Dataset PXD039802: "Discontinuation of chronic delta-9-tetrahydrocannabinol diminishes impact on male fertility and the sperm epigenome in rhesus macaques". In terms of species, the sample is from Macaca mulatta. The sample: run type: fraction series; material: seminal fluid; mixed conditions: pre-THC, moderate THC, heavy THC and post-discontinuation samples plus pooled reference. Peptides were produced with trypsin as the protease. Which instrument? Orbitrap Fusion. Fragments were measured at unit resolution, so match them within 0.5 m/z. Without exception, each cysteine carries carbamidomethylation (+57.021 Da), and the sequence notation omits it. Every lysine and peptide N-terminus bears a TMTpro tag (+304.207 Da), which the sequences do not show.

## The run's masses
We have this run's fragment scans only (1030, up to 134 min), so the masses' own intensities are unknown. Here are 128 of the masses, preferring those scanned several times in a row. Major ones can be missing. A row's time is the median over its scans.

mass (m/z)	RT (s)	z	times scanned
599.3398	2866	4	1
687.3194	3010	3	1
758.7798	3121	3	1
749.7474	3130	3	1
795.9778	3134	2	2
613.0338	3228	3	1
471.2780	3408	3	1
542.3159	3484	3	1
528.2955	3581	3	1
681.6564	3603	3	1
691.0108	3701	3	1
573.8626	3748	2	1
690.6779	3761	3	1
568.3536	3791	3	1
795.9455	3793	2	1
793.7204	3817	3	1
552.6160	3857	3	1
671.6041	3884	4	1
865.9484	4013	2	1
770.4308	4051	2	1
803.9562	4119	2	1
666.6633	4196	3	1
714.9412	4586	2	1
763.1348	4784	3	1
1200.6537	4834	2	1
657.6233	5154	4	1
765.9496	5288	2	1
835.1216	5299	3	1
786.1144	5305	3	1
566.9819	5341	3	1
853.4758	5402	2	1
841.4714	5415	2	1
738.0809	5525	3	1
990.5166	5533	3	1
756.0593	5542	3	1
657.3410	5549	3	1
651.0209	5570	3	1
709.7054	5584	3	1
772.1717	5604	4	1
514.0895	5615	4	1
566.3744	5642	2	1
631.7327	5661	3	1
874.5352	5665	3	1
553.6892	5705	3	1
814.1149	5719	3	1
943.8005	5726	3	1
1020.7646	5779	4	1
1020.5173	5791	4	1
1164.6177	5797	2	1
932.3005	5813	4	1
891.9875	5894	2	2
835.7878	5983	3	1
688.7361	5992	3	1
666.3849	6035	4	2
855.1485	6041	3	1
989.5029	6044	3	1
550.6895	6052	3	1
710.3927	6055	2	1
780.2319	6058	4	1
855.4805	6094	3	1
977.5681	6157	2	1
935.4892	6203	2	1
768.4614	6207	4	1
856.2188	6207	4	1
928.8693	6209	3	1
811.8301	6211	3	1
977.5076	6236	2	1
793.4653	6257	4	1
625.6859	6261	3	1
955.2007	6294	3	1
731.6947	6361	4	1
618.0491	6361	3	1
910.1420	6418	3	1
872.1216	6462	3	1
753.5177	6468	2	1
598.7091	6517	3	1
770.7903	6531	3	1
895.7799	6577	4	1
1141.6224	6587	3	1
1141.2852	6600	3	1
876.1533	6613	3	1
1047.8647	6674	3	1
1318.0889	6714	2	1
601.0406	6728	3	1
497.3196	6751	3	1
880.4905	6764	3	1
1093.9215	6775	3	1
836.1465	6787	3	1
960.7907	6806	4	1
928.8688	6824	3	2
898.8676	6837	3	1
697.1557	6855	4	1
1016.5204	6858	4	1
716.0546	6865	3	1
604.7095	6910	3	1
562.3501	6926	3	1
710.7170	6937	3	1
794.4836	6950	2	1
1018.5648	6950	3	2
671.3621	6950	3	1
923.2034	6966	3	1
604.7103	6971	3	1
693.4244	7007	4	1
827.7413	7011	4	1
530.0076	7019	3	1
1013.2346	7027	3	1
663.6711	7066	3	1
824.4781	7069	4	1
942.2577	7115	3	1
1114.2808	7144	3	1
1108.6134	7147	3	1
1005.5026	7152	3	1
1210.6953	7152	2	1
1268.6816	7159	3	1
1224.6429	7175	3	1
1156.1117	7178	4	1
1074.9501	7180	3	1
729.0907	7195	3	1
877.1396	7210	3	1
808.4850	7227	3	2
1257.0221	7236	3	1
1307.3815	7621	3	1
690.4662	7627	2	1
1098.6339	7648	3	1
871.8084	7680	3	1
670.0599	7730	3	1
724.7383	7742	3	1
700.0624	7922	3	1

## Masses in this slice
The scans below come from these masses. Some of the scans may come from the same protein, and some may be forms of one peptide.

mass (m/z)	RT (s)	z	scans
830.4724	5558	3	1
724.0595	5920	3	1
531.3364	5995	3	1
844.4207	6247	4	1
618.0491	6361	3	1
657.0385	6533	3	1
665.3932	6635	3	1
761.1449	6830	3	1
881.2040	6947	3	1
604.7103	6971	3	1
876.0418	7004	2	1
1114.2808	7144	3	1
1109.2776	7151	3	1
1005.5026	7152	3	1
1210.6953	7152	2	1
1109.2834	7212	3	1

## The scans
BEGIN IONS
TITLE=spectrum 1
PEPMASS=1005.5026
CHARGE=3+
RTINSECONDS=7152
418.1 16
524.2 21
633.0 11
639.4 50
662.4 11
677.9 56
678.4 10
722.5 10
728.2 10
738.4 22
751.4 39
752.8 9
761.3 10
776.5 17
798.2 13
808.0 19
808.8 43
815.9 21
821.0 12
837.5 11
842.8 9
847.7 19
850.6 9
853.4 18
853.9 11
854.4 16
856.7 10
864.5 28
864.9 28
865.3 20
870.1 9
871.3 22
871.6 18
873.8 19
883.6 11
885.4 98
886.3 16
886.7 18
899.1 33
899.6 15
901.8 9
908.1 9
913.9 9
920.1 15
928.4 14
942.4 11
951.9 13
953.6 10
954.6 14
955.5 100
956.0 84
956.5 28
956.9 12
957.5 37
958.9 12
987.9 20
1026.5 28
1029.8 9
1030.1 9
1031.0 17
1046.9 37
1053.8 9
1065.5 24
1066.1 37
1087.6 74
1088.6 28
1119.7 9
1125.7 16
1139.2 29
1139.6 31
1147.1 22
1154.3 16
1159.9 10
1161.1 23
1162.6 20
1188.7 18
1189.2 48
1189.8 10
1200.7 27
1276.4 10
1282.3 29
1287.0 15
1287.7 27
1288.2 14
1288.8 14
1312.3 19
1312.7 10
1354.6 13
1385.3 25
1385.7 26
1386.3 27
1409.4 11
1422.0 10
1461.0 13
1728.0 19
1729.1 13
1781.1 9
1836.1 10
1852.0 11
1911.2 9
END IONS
Best hit: DQGIDEYSAAFLLSIMAFVDMFAR (confidence 0.99)
Protein: Monocarboxylate transporter 2 (SLC16A7, F7HT13)
Fragment assignments: b15-H2O++ = 955.5; y7 = 885.4; y9 = 1087.6; b10++ = 677.9; y5 = 639.4; b11++ = 751.4; b14-H2O++ = 899.1; b18++ = 1139.2; y9 isotope = 1088.6; y8 = 956.5; b13++ = 864.5; y11 = 1287.7; y10 = 1200.7; b22++ = 1385.3; b17++ = 1065.5; y6 = 738.4; y4 = 524.2; b13 = 1728.0; b12++ = 808.0; b19++ = 1188.7; b7 = 1125.7; y7 isotope = 886.3; b13 isotope = 1729.1; b16++ = 1030.1; b14++ = 908.1

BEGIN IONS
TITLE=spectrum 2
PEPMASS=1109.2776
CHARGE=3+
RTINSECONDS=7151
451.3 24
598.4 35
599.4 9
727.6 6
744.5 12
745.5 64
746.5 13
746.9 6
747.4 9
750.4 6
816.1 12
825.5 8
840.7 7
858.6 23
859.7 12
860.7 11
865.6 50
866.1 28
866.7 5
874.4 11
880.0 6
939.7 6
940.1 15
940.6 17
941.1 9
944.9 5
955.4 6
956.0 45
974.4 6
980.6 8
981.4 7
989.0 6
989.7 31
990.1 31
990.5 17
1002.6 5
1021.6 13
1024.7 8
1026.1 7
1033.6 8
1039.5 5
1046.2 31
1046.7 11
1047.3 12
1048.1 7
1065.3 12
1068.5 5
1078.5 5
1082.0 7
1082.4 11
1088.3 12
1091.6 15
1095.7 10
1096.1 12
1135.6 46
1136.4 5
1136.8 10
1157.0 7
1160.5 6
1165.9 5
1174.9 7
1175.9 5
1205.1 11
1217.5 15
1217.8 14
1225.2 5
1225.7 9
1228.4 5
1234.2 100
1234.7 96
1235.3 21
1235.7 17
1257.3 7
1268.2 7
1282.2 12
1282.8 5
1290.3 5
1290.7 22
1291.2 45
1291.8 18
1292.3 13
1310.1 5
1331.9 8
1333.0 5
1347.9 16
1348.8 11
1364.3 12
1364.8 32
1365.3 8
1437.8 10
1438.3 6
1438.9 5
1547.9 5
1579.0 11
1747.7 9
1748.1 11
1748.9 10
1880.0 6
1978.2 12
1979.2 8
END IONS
Best hit: ITDLIEDLDSQ[Deamidated]TVMVLVNYIFFK (confidence 0.45); ITDLIEDLDSQTVMVLVNYIFFK picked at isotope +1 (confidence 0.25); ITDLIEDLDSQTVMVLVN[Deamidated]YIFFK (confidence 0.15)
Protein: Serpin family A member 3 (SERPINA3, F6SL92)
Fragment assignments (best match): y7 = 1234.7; y3 = 745.5; y6 = 1135.6; b20++ = 1291.2; y2 = 598.4; b21++ = 1364.8; b6 = 989.7; y15-H2O++ or b16++ = 1046.2; b15++ = 990.1; b13-H2O++ = 866.1; y1 = 451.3; y4 = 858.6; b14++ = 940.6; y8 = 1347.9; y5 = 1021.6; y3 isotope = 746.5; y4 isotope = 859.7; b17++ = 1096.1; y8 isotope = 1348.8; y2 isotope = 599.4; b12++ = 825.5; b14 = 1880.0; b22++ = 1438.3; y19++ = 1290.3

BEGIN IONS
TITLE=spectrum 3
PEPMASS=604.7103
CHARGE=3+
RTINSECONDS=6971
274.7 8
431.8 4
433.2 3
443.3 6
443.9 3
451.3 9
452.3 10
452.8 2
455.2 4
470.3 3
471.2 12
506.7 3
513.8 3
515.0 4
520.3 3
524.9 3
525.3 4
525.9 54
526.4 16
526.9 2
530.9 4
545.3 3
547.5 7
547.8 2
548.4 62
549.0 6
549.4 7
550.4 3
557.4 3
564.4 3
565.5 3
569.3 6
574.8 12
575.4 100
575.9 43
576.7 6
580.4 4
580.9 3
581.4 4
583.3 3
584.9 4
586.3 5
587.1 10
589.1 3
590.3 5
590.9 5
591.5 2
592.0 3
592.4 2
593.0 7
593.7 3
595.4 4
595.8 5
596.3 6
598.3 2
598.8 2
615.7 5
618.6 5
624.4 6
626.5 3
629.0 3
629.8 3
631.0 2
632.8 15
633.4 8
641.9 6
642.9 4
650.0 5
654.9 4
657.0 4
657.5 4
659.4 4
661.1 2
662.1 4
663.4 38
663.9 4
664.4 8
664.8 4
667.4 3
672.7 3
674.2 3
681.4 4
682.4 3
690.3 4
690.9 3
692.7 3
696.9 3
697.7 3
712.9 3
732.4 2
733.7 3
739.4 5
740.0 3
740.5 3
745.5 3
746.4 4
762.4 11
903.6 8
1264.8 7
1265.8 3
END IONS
Best hit: ITLLSAFVDPK (confidence 0.99)
Protein: Serpin family A member 3 (SERPINA3, F6SL92)
Fragment assignments: b8++ = 575.4; y2 = 548.4; b7++ = 525.9; y3 = 663.4; b9++ = 632.8; y4 = 762.4; b6++ = 452.3; y1 = 451.3; y2++ = 274.7; b6 = 903.6; b9 = 1264.8; y8++ = 590.9; y5++ = 455.2; b9 isotope = 1265.8

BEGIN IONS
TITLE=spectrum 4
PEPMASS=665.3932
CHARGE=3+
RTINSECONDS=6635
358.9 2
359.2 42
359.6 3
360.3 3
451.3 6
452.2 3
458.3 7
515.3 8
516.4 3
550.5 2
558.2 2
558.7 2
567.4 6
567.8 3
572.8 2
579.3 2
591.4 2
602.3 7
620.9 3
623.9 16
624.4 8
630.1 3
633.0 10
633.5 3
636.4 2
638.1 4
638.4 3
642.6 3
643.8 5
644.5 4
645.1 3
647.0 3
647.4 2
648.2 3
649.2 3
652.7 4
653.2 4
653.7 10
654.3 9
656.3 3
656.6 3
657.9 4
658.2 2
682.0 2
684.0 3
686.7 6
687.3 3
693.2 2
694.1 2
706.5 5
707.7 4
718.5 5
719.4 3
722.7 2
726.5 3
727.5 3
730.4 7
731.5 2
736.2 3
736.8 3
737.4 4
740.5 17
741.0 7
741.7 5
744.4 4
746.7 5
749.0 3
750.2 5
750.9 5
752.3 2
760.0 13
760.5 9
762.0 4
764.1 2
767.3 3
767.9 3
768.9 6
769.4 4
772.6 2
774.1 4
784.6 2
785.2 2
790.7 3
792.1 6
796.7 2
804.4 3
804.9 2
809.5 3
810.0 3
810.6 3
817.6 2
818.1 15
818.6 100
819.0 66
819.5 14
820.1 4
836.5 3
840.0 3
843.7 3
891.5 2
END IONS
Best hit: LLIYAATTLQSGVPSR (confidence 0.80)
Protein: a variant or close relative of Ig-like domain-containing protein (EGK_21317, G8F1K1), if the peptide is right
Fragment assignments: b13++ = 818.6; y3 = 359.2; b11++ = 740.5; b9-H2O++ = 623.9; b12-H2O++ = 760.0; b9++ = 633.0; y5 = 515.3; y7 = 730.4; y6 = 602.3; y4 = 458.3; b3 = 644.5; y5 isotope = 516.4

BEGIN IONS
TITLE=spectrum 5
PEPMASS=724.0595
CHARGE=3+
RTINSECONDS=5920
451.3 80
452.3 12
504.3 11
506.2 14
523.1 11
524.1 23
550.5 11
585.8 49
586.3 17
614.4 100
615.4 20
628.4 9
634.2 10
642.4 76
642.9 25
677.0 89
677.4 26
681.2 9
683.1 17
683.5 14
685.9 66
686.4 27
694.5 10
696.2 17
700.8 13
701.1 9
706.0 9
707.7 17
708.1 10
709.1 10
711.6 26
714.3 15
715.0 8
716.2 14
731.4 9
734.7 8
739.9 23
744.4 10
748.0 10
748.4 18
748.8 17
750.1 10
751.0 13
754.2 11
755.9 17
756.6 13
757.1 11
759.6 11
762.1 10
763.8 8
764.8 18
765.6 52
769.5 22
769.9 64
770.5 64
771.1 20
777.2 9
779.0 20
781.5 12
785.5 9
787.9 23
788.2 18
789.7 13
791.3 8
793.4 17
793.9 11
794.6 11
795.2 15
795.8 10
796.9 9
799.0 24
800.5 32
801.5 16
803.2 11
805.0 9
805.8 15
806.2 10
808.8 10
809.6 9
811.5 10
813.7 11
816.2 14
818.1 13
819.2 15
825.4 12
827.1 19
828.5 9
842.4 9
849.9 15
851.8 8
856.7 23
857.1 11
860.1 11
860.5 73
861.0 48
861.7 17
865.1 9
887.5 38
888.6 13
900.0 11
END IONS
Best hit: SSHMFIYISWYK (confidence 0.95)
Protein: Epididymal protein 3B (EDDM3B, F7G6N7)
Fragment assignments: y2 = 614.4; y1 = 451.3; b8++ = 642.4; b11++ = 860.5; b9++ = 685.9; b7++ = 585.8; y4 = 887.5; y3 = 800.5; y2 isotope = 615.4; y3 isotope = 801.5; y4 isotope = 888.6; y1 isotope = 452.3

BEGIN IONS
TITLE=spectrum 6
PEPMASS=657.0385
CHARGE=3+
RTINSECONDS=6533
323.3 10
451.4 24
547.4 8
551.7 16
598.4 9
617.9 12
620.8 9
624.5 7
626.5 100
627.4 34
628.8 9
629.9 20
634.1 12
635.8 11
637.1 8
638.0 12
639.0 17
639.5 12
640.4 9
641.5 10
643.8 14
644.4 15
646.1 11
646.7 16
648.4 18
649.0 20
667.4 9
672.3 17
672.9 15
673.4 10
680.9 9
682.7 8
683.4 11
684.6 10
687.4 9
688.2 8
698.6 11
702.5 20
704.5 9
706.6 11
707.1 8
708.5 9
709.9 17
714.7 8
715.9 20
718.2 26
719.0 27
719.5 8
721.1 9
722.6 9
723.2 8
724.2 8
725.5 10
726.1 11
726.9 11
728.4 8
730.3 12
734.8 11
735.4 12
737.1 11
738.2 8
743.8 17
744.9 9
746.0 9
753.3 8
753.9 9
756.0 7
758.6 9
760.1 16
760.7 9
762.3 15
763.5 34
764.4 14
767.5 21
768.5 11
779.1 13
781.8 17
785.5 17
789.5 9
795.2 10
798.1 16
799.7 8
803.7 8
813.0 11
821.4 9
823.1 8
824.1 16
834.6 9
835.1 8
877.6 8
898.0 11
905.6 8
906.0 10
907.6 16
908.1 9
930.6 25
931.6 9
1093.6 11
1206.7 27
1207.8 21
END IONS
Best hit: YWLYYLHPILQR (confidence 0.98)
Protein: Beta-1,4-galactosyltransferase (B4GALT1, F6WPI5)
Fragment assignments: y5 = 626.5; y6 = 763.5; y5 isotope = 627.4; b6 = 1206.7; b4 = 930.6; b6 isotope = 1207.8; b3 = 767.5; b7++ = 672.3; y6 isotope = 764.4; b3 isotope = 768.5; b5 = 1093.6; b11++ = 898.0; b8++ = 721.1; b4 isotope = 931.6; b5++ = 547.4

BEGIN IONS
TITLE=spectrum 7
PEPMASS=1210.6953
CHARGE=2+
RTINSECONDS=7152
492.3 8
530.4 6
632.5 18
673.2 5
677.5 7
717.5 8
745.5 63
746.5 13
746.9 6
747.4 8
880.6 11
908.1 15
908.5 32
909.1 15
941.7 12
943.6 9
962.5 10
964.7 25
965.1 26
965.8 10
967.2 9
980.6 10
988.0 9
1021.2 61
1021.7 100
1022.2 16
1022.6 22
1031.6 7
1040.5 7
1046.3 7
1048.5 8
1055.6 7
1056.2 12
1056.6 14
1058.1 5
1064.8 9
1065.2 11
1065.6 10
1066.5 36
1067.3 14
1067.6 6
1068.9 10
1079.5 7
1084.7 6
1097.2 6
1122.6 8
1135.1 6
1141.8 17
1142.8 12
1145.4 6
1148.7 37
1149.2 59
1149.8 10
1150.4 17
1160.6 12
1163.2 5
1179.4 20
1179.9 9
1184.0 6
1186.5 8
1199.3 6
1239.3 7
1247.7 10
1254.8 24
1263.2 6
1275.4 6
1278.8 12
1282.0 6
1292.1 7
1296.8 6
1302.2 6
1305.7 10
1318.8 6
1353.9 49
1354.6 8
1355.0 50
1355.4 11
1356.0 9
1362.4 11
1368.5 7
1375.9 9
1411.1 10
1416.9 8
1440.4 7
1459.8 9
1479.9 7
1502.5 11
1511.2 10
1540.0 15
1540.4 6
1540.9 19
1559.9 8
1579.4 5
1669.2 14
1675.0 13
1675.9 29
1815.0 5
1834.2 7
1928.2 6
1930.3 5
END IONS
Best hit: VLDIPVSLLVGEQFLISWS picked at isotope +1 (confidence 0.99)
Protein: Lysosomal alpha-glucosidase (GAA, F7AD90)
Fragment assignments: b4 = 745.5; b10 = 1353.9; y9 = 1066.5; b9 = 1254.8; b3 = 632.5; b8 = 1141.8; b12 = 1540.0; y15 = 1675.0; b4 isotope = 746.5; b6 = 941.7; y11 = 1278.8; b8 isotope = 1142.8; y7 = 880.6; y4 = 492.3; y14-H2O = 1559.9; a4 = 717.5; b15 = 1928.2; b14 = 1815.0

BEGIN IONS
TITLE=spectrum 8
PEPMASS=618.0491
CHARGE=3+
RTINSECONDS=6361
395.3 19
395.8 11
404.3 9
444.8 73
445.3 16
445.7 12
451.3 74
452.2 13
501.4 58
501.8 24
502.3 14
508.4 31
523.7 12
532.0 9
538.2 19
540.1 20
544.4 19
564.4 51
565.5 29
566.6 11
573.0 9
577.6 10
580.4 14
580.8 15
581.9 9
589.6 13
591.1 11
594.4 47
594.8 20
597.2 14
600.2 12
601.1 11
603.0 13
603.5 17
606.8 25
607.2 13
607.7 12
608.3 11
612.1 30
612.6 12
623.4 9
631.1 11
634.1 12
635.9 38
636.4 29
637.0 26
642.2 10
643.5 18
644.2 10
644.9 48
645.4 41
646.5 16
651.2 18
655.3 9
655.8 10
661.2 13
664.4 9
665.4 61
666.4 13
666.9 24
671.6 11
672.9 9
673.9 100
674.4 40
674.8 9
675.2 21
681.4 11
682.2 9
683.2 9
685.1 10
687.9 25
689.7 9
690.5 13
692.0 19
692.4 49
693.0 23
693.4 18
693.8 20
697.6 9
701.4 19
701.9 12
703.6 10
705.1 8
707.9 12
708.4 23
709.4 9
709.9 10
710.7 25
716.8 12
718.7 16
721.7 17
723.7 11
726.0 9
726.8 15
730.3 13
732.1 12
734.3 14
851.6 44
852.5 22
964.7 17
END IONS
Best hit: FISHVIWTLK (confidence 0.99)
Protein: Leucine rich repeat containing 37A (LRRC37A, A0A5F7Z869)
Fragment assignments: y1 = 451.3; b5++ = 444.8; y3 = 665.4; b6++ = 501.4; y2 = 564.4; b7++ = 594.4; y4 = 851.6; b8++ = 645.4; y4 isotope = 852.5; b9++ or y9++ = 701.4; y3 isotope = 666.4

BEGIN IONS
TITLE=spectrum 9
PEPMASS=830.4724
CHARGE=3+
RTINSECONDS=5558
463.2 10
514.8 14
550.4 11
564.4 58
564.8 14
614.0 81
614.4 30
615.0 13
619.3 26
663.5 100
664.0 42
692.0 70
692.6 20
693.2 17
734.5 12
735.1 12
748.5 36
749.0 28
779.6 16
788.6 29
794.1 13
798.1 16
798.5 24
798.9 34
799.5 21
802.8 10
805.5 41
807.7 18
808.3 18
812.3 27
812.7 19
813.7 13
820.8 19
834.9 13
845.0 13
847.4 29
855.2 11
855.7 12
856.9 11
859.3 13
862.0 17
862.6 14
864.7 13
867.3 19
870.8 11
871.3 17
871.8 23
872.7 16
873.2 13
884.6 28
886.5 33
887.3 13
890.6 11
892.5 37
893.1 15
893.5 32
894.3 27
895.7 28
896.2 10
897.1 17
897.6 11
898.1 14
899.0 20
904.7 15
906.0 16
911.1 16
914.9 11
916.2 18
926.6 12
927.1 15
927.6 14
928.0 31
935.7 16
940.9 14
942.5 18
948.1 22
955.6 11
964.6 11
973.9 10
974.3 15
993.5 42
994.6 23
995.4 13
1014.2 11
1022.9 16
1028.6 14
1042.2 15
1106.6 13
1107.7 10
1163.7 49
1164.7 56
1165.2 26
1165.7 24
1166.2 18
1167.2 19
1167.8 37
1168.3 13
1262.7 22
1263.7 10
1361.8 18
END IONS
Best hit: KGAYVVVGITSWGVGCAR picked at isotope +1 (confidence 0.99)
Protein: Acrosin (ACR, F7G426)
Fragment assignments: b7++ = 663.5; b6++ = 614.0; b8++ = 692.0; b5++ = 564.4; y11 = 1163.7; y9 = 993.5; y7 = 805.5; y8 = 892.5; b9++ = 748.5; b10++ = 798.9; y6 = 619.3; y9 isotope = 994.6; y12 = 1262.7; y15++ = 812.7; y13 = 1361.8; b12++ = 935.7; b15++ = 1042.2; b4 = 1028.6; y10 = 1106.6; y12 isotope = 1263.7; y10 isotope = 1107.7; y4 = 463.2

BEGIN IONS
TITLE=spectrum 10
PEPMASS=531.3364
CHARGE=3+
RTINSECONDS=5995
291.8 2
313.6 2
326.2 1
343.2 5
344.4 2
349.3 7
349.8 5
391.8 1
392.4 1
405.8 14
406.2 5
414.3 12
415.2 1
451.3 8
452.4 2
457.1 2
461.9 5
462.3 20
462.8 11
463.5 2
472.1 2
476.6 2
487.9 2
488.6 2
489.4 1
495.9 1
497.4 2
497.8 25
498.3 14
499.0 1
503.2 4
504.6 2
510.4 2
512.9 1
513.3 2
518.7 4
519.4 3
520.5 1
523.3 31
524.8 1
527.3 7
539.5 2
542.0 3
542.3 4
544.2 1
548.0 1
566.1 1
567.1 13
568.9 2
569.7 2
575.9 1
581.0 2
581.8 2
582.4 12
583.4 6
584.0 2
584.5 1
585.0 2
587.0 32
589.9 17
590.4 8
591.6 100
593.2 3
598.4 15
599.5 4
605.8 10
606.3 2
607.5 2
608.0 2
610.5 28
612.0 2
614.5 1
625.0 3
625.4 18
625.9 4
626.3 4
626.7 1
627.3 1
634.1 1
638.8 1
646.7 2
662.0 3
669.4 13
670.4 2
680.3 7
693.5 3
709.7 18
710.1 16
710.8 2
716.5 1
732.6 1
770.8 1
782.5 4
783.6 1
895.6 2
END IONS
Best hit: LAHALLAALAPAR (confidence 0.99)
Protein: Hedgehog protein (SHH, A0A5F7ZJT0)
Fragment assignments: b7++ = 497.8; b6++ = 462.3; b10++ = 625.4; b12++ = 709.7; b9++ = 589.9; y6 or a3 = 598.4; b5++ = 405.8; y7 = 669.4; y4 = 414.3; y5 = 527.3; y3 = 343.2; y8 = 782.5; y7 isotope = 670.4; y4 isotope = 415.2; y8 isotope = 783.6

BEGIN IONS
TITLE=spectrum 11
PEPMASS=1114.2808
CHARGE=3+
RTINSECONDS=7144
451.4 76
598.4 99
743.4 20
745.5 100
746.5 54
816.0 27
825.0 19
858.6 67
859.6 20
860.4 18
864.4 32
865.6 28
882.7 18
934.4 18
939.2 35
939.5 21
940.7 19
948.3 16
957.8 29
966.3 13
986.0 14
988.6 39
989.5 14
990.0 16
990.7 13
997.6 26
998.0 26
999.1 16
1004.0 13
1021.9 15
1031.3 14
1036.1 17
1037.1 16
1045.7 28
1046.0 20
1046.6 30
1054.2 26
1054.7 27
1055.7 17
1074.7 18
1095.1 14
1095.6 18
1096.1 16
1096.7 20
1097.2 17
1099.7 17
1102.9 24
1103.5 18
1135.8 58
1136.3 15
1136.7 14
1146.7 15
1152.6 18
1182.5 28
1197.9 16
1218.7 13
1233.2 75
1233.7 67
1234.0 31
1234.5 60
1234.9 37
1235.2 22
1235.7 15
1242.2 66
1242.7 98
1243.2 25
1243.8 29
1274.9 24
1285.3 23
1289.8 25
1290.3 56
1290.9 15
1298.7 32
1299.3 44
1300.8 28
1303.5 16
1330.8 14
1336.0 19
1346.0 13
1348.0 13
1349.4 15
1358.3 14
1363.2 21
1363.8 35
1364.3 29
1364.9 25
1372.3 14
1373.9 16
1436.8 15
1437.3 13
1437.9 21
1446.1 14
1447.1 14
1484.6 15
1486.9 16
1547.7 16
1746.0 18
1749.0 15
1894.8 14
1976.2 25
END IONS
Best hit: ITDLIEDLDSQTVM[Oxidation]VLVNYIFFK (confidence 0.99)
Protein: Serpin family A member 3 (SERPINA3, F6SL92)
Fragment assignments: y3 = 745.5; y2 = 598.4; y1 = 451.4; b19-H2O++ = 1233.2; y4 = 858.6; b19++ = 1242.2; y6 = 1135.8; y3 isotope = 746.5; b15-H2O++ = 988.6; b14-H2O++ = 939.2; b20++ = 1298.7; b12-H2O++ = 816.0; b15++ = 997.6; b21-H2O++ = 1363.2; y4 isotope = 859.6; b12++ = 825.0; b14++ = 948.3; b22-H2O++ = 1436.8; y8-NH3 = 1330.8; b22++ = 1446.1; b21++ = 1372.3

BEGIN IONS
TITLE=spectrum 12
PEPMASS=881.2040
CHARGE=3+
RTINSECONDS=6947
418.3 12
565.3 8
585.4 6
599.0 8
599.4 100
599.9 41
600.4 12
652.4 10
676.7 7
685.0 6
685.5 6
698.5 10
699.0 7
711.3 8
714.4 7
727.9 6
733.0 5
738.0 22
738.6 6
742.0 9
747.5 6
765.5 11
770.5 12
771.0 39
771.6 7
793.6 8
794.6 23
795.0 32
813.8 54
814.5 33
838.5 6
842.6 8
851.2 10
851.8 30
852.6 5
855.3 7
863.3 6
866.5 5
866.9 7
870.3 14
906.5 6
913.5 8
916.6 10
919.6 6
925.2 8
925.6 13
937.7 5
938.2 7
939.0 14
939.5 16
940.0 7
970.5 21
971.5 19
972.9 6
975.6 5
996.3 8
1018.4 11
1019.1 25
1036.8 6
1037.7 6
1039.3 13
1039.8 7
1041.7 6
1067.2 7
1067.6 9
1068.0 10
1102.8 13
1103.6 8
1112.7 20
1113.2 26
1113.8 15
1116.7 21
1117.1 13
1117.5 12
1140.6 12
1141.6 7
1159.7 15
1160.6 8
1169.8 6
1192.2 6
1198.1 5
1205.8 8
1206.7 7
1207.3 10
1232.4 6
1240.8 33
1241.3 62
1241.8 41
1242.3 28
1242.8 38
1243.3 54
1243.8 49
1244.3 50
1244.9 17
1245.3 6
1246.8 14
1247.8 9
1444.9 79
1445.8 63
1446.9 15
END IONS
Best hit: LFSLKPTSGPVLTVTLFGR (confidence 0.99)
Protein: Pantetheinase (EGK_15340, G7MQC4)
Fragment assignments: b5++ = 599.4; y14 = 1444.9; y14 isotope = 1445.8; y18++ = 1112.7; y15++ = 939.5; y11 = 1159.7; y12 = 1246.8; y17++ = 1039.3; y10 = 1102.8; b1 = 418.3; b9++ = 770.5; b4 = 765.5; b3 = 652.4; b7++ = 698.5; y12 isotope = 1247.8; b8++ = 742.0; b12++ = 925.2; y10 isotope = 1103.6; b2 = 565.3; y11 isotope = 1160.6; y7 = 793.6; b17++ = 1205.8; y8 = 906.5; b4-H2O = 747.5; b13++ = 975.6

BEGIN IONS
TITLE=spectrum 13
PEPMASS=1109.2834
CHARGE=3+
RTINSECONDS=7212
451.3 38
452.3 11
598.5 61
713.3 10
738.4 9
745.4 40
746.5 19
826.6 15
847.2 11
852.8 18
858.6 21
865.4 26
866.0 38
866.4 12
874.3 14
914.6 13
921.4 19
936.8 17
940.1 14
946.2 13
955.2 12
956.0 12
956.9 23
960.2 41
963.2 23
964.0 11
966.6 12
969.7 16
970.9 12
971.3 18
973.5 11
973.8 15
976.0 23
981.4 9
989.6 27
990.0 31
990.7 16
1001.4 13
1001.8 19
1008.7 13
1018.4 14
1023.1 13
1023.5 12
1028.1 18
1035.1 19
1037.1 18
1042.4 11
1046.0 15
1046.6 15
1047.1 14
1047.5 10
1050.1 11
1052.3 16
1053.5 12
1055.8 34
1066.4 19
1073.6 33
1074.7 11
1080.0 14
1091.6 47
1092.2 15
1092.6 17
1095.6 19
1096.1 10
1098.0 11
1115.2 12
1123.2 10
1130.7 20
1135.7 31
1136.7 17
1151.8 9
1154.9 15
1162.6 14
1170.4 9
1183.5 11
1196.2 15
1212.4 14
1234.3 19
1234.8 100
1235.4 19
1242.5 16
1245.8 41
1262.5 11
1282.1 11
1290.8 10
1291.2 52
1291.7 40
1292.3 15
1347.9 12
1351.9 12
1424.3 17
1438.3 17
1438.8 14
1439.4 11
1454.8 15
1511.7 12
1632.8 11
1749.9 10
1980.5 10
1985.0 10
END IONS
Best hit: ITDLIEDLDSQTVMVLVNYIFFK picked at isotope +1 (confidence 0.80); ITDLIEDLDSQ[Deamidated]TVMVLVNYIFFK (confidence 0.05)
Protein: Serpin family A member 3 (SERPINA3, F6SL92)
Fragment assignments (best match): y7 = 1234.8; y2 = 598.5; y3 = 745.4; y1 = 451.3; b15++ = 990.0; y6 = 1135.7; b6 = 989.6; y4 = 858.6; y3 isotope = 746.5; b19++ = 1234.3; b16-H2O++ = 1037.1; y6 isotope = 1136.7; b14++ = 940.1; y8 = 1347.9; y1 isotope = 452.3; b20++ = 1290.8

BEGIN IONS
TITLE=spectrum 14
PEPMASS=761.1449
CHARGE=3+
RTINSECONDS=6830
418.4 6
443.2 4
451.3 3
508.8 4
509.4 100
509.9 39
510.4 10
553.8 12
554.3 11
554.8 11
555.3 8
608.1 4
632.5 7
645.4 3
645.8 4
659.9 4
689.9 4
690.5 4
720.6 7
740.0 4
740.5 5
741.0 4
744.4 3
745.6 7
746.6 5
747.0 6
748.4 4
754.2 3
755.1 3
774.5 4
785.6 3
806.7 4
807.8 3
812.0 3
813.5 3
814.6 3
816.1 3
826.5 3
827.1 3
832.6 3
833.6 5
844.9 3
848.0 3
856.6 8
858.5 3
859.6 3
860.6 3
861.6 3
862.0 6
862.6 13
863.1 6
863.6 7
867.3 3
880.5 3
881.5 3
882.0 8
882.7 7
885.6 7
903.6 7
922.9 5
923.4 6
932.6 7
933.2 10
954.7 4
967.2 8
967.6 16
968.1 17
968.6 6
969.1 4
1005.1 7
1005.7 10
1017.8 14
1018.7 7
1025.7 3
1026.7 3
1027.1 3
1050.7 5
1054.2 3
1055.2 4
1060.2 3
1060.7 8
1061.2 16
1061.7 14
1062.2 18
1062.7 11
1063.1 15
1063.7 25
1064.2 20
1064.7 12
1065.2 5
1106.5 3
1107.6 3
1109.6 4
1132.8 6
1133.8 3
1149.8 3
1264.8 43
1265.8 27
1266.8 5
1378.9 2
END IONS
Against scan 3, this peptide measures about 469.30 Da heavier. The peaks in common include scan 3's b9. Moved by the same mass, divided by the ion's charge: scan 3's y2 to 1017.8 (y6 here), y2++ to 509.4 (y6++ here), y3 to 1132.8 (y7 here).
Best hit: ITLLSAFVDPKITVR (confidence 0.99)
Protein: Serpin family A member 3 (SERPINA3, F6SL92)
Fragment assignments: y6++ = 509.4; b9 = 1264.8; b9 isotope = 1265.8; y6 = 1017.8; b4 = 745.6; y6 isotope = 1018.7; b3 = 632.5; y7 = 1132.8; b1 = 418.4; b7 = 1050.7; b5 = 832.6; b8 = 1149.8; y7 isotope = 1133.8; y9 = 1378.9

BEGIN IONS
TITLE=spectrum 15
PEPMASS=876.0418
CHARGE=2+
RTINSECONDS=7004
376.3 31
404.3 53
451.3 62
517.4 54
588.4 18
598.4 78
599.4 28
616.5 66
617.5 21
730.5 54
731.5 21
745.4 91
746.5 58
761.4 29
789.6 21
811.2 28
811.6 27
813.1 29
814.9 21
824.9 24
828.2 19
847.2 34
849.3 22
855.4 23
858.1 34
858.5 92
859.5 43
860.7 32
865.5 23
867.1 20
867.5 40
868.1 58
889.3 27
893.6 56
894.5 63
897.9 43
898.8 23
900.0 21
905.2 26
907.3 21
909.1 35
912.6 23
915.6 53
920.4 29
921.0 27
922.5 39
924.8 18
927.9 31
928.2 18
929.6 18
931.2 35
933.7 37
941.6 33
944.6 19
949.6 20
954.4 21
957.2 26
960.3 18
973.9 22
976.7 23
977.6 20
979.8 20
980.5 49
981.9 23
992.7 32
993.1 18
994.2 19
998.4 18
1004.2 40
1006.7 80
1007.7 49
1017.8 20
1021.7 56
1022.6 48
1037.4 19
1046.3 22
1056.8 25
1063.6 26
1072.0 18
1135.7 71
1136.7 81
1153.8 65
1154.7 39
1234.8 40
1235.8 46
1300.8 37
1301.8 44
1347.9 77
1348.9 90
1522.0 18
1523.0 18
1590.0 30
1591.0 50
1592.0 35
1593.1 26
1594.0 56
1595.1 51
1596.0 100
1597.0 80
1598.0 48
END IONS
Relative to scan 11, this peptide measures about 1589.75 Da lighter. Recurring here: that scan's y1, y2, y3, y4 and y6.
Best hit: VLVNYIFFK (confidence 0.99)
Protein: Serpin family A member 3 (SERPINA3, F6SL92)
Fragment assignments: y4 = 858.5; y3 = 745.4; b6 = 1006.7; y2 = 598.4; y8 = 1347.9; y6 = 1135.7; b3 = 616.5; b7 = 1153.8; y1 = 451.3; b5 = 893.6; y5 = 1021.7; b2 = 517.4; b4 = 730.5; b1 = 404.3; b6 isotope = 1007.7; y4 isotope = 859.5; y7 = 1234.8; b7 isotope = 1154.7; b8 = 1300.8; a1 = 376.3; y2 isotope = 599.4; b3 isotope = 617.5; b4 isotope = 731.5; precursor-H2O++ = 867.1; a3 = 588.4

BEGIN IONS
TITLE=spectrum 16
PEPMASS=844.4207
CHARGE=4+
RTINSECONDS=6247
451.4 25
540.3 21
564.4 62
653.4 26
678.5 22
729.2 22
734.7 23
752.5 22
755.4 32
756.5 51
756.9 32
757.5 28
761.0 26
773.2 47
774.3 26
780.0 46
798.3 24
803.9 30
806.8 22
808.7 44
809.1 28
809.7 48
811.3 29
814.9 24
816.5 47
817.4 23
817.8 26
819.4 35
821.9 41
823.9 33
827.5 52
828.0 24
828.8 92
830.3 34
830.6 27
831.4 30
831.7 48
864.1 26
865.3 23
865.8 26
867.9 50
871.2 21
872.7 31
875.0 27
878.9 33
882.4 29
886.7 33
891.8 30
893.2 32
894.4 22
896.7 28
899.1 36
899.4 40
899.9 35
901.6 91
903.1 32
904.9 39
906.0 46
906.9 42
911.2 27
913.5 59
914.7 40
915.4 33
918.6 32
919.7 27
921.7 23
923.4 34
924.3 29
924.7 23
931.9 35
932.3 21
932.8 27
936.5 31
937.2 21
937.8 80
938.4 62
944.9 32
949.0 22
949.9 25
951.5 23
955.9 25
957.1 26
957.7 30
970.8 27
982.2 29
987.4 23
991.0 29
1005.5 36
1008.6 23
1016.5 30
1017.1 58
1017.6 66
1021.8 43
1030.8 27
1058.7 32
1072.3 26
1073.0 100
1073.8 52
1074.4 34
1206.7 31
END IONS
Best hit: SFNYIEFHCNMDGYVDRIEDLK picked at isotope +1 (confidence 0.85); SFN[Deamidated]YIEFHCNMDGYVDRIEDLK (confidence 0.10); SFNYIEFHCN[Deamidated]MDGYVDRIEDLK (confidence 0.05)
Protein: Epididymal protein 3B (EDDM3B, F7G6N7)
Fragment assignments (best match): y2 = 564.4; b4 = 816.5; y4 = 808.7; b6 = 1058.7; y13++ = 936.5; y14++ = 1016.5; b10++ = 809.1; b3 = 653.4; y1 = 451.4; y5 = 921.7; b4 isotope = 817.4; b12++ = 932.3

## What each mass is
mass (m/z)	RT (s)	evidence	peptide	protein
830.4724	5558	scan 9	KGAYVVVGITSWGVGCAR picked at isotope +1	ACR
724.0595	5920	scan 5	SSHMFIYISWYK	EDDM3B
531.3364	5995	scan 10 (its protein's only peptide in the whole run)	LAHALLAALAPAR	SHH (rests on one peptide)
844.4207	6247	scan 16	SFNYIEFHCNMDGYVDRIEDLK picked at isotope +1	EDDM3B
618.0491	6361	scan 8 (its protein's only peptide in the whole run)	FISHVIWTLK	LRRC37A (rests on one peptide)
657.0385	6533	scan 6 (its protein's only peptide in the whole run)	YWLYYLHPILQR	B4GALT1 (rests on one peptide)
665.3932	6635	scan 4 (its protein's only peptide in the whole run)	LLIYAATTLQSGVPSR (uncertain)	a variant or close relative of Ig-like domain-containing protein (G8F1K1), if the peptide is right (rests on one peptide)
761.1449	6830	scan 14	ITLLSAFVDPKITVR	SERPINA3
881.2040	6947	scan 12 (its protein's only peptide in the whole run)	LFSLKPTSGPVLTVTLFGR	Pantetheinase (G7MQC4) (rests on one peptide)
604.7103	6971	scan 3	ITLLSAFVDPK	SERPINA3
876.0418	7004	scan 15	VLVNYIFFK	SERPINA3
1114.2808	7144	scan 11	ITDLIEDLDSQTVM[Oxidation]VLVNYIFFK	SERPINA3
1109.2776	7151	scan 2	ITDLIEDLDSQ[Deamidated]TVMVLVNYIFFK (modification uncertain)	SERPINA3
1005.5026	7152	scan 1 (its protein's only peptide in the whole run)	DQGIDEYSAAFLLSIMAFVDMFAR	SLC16A7 (rests on one peptide)
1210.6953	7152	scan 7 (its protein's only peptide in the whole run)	VLDIPVSLLVGEQFLISWS picked at isotope +1	GAA (rests on one peptide)
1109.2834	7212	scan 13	ITDLIEDLDSQTVMVLVNYIFFK picked at isotope +1 (modification uncertain)	SERPINA3

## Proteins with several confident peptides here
- Scans 2, 3, 11, 13, 14 and 15: 4 peptides of Serpin family A member 3 (SERPINA3, F6SL92). These scans cover residues 192-214 and 380-394 of its 423 residues.
- Scans 5 and 16: 2 peptides of Epididymal protein 3B (EDDM3B, F7G6N7). These scans cover residues 64-75 and 119-140 of its 147 residues.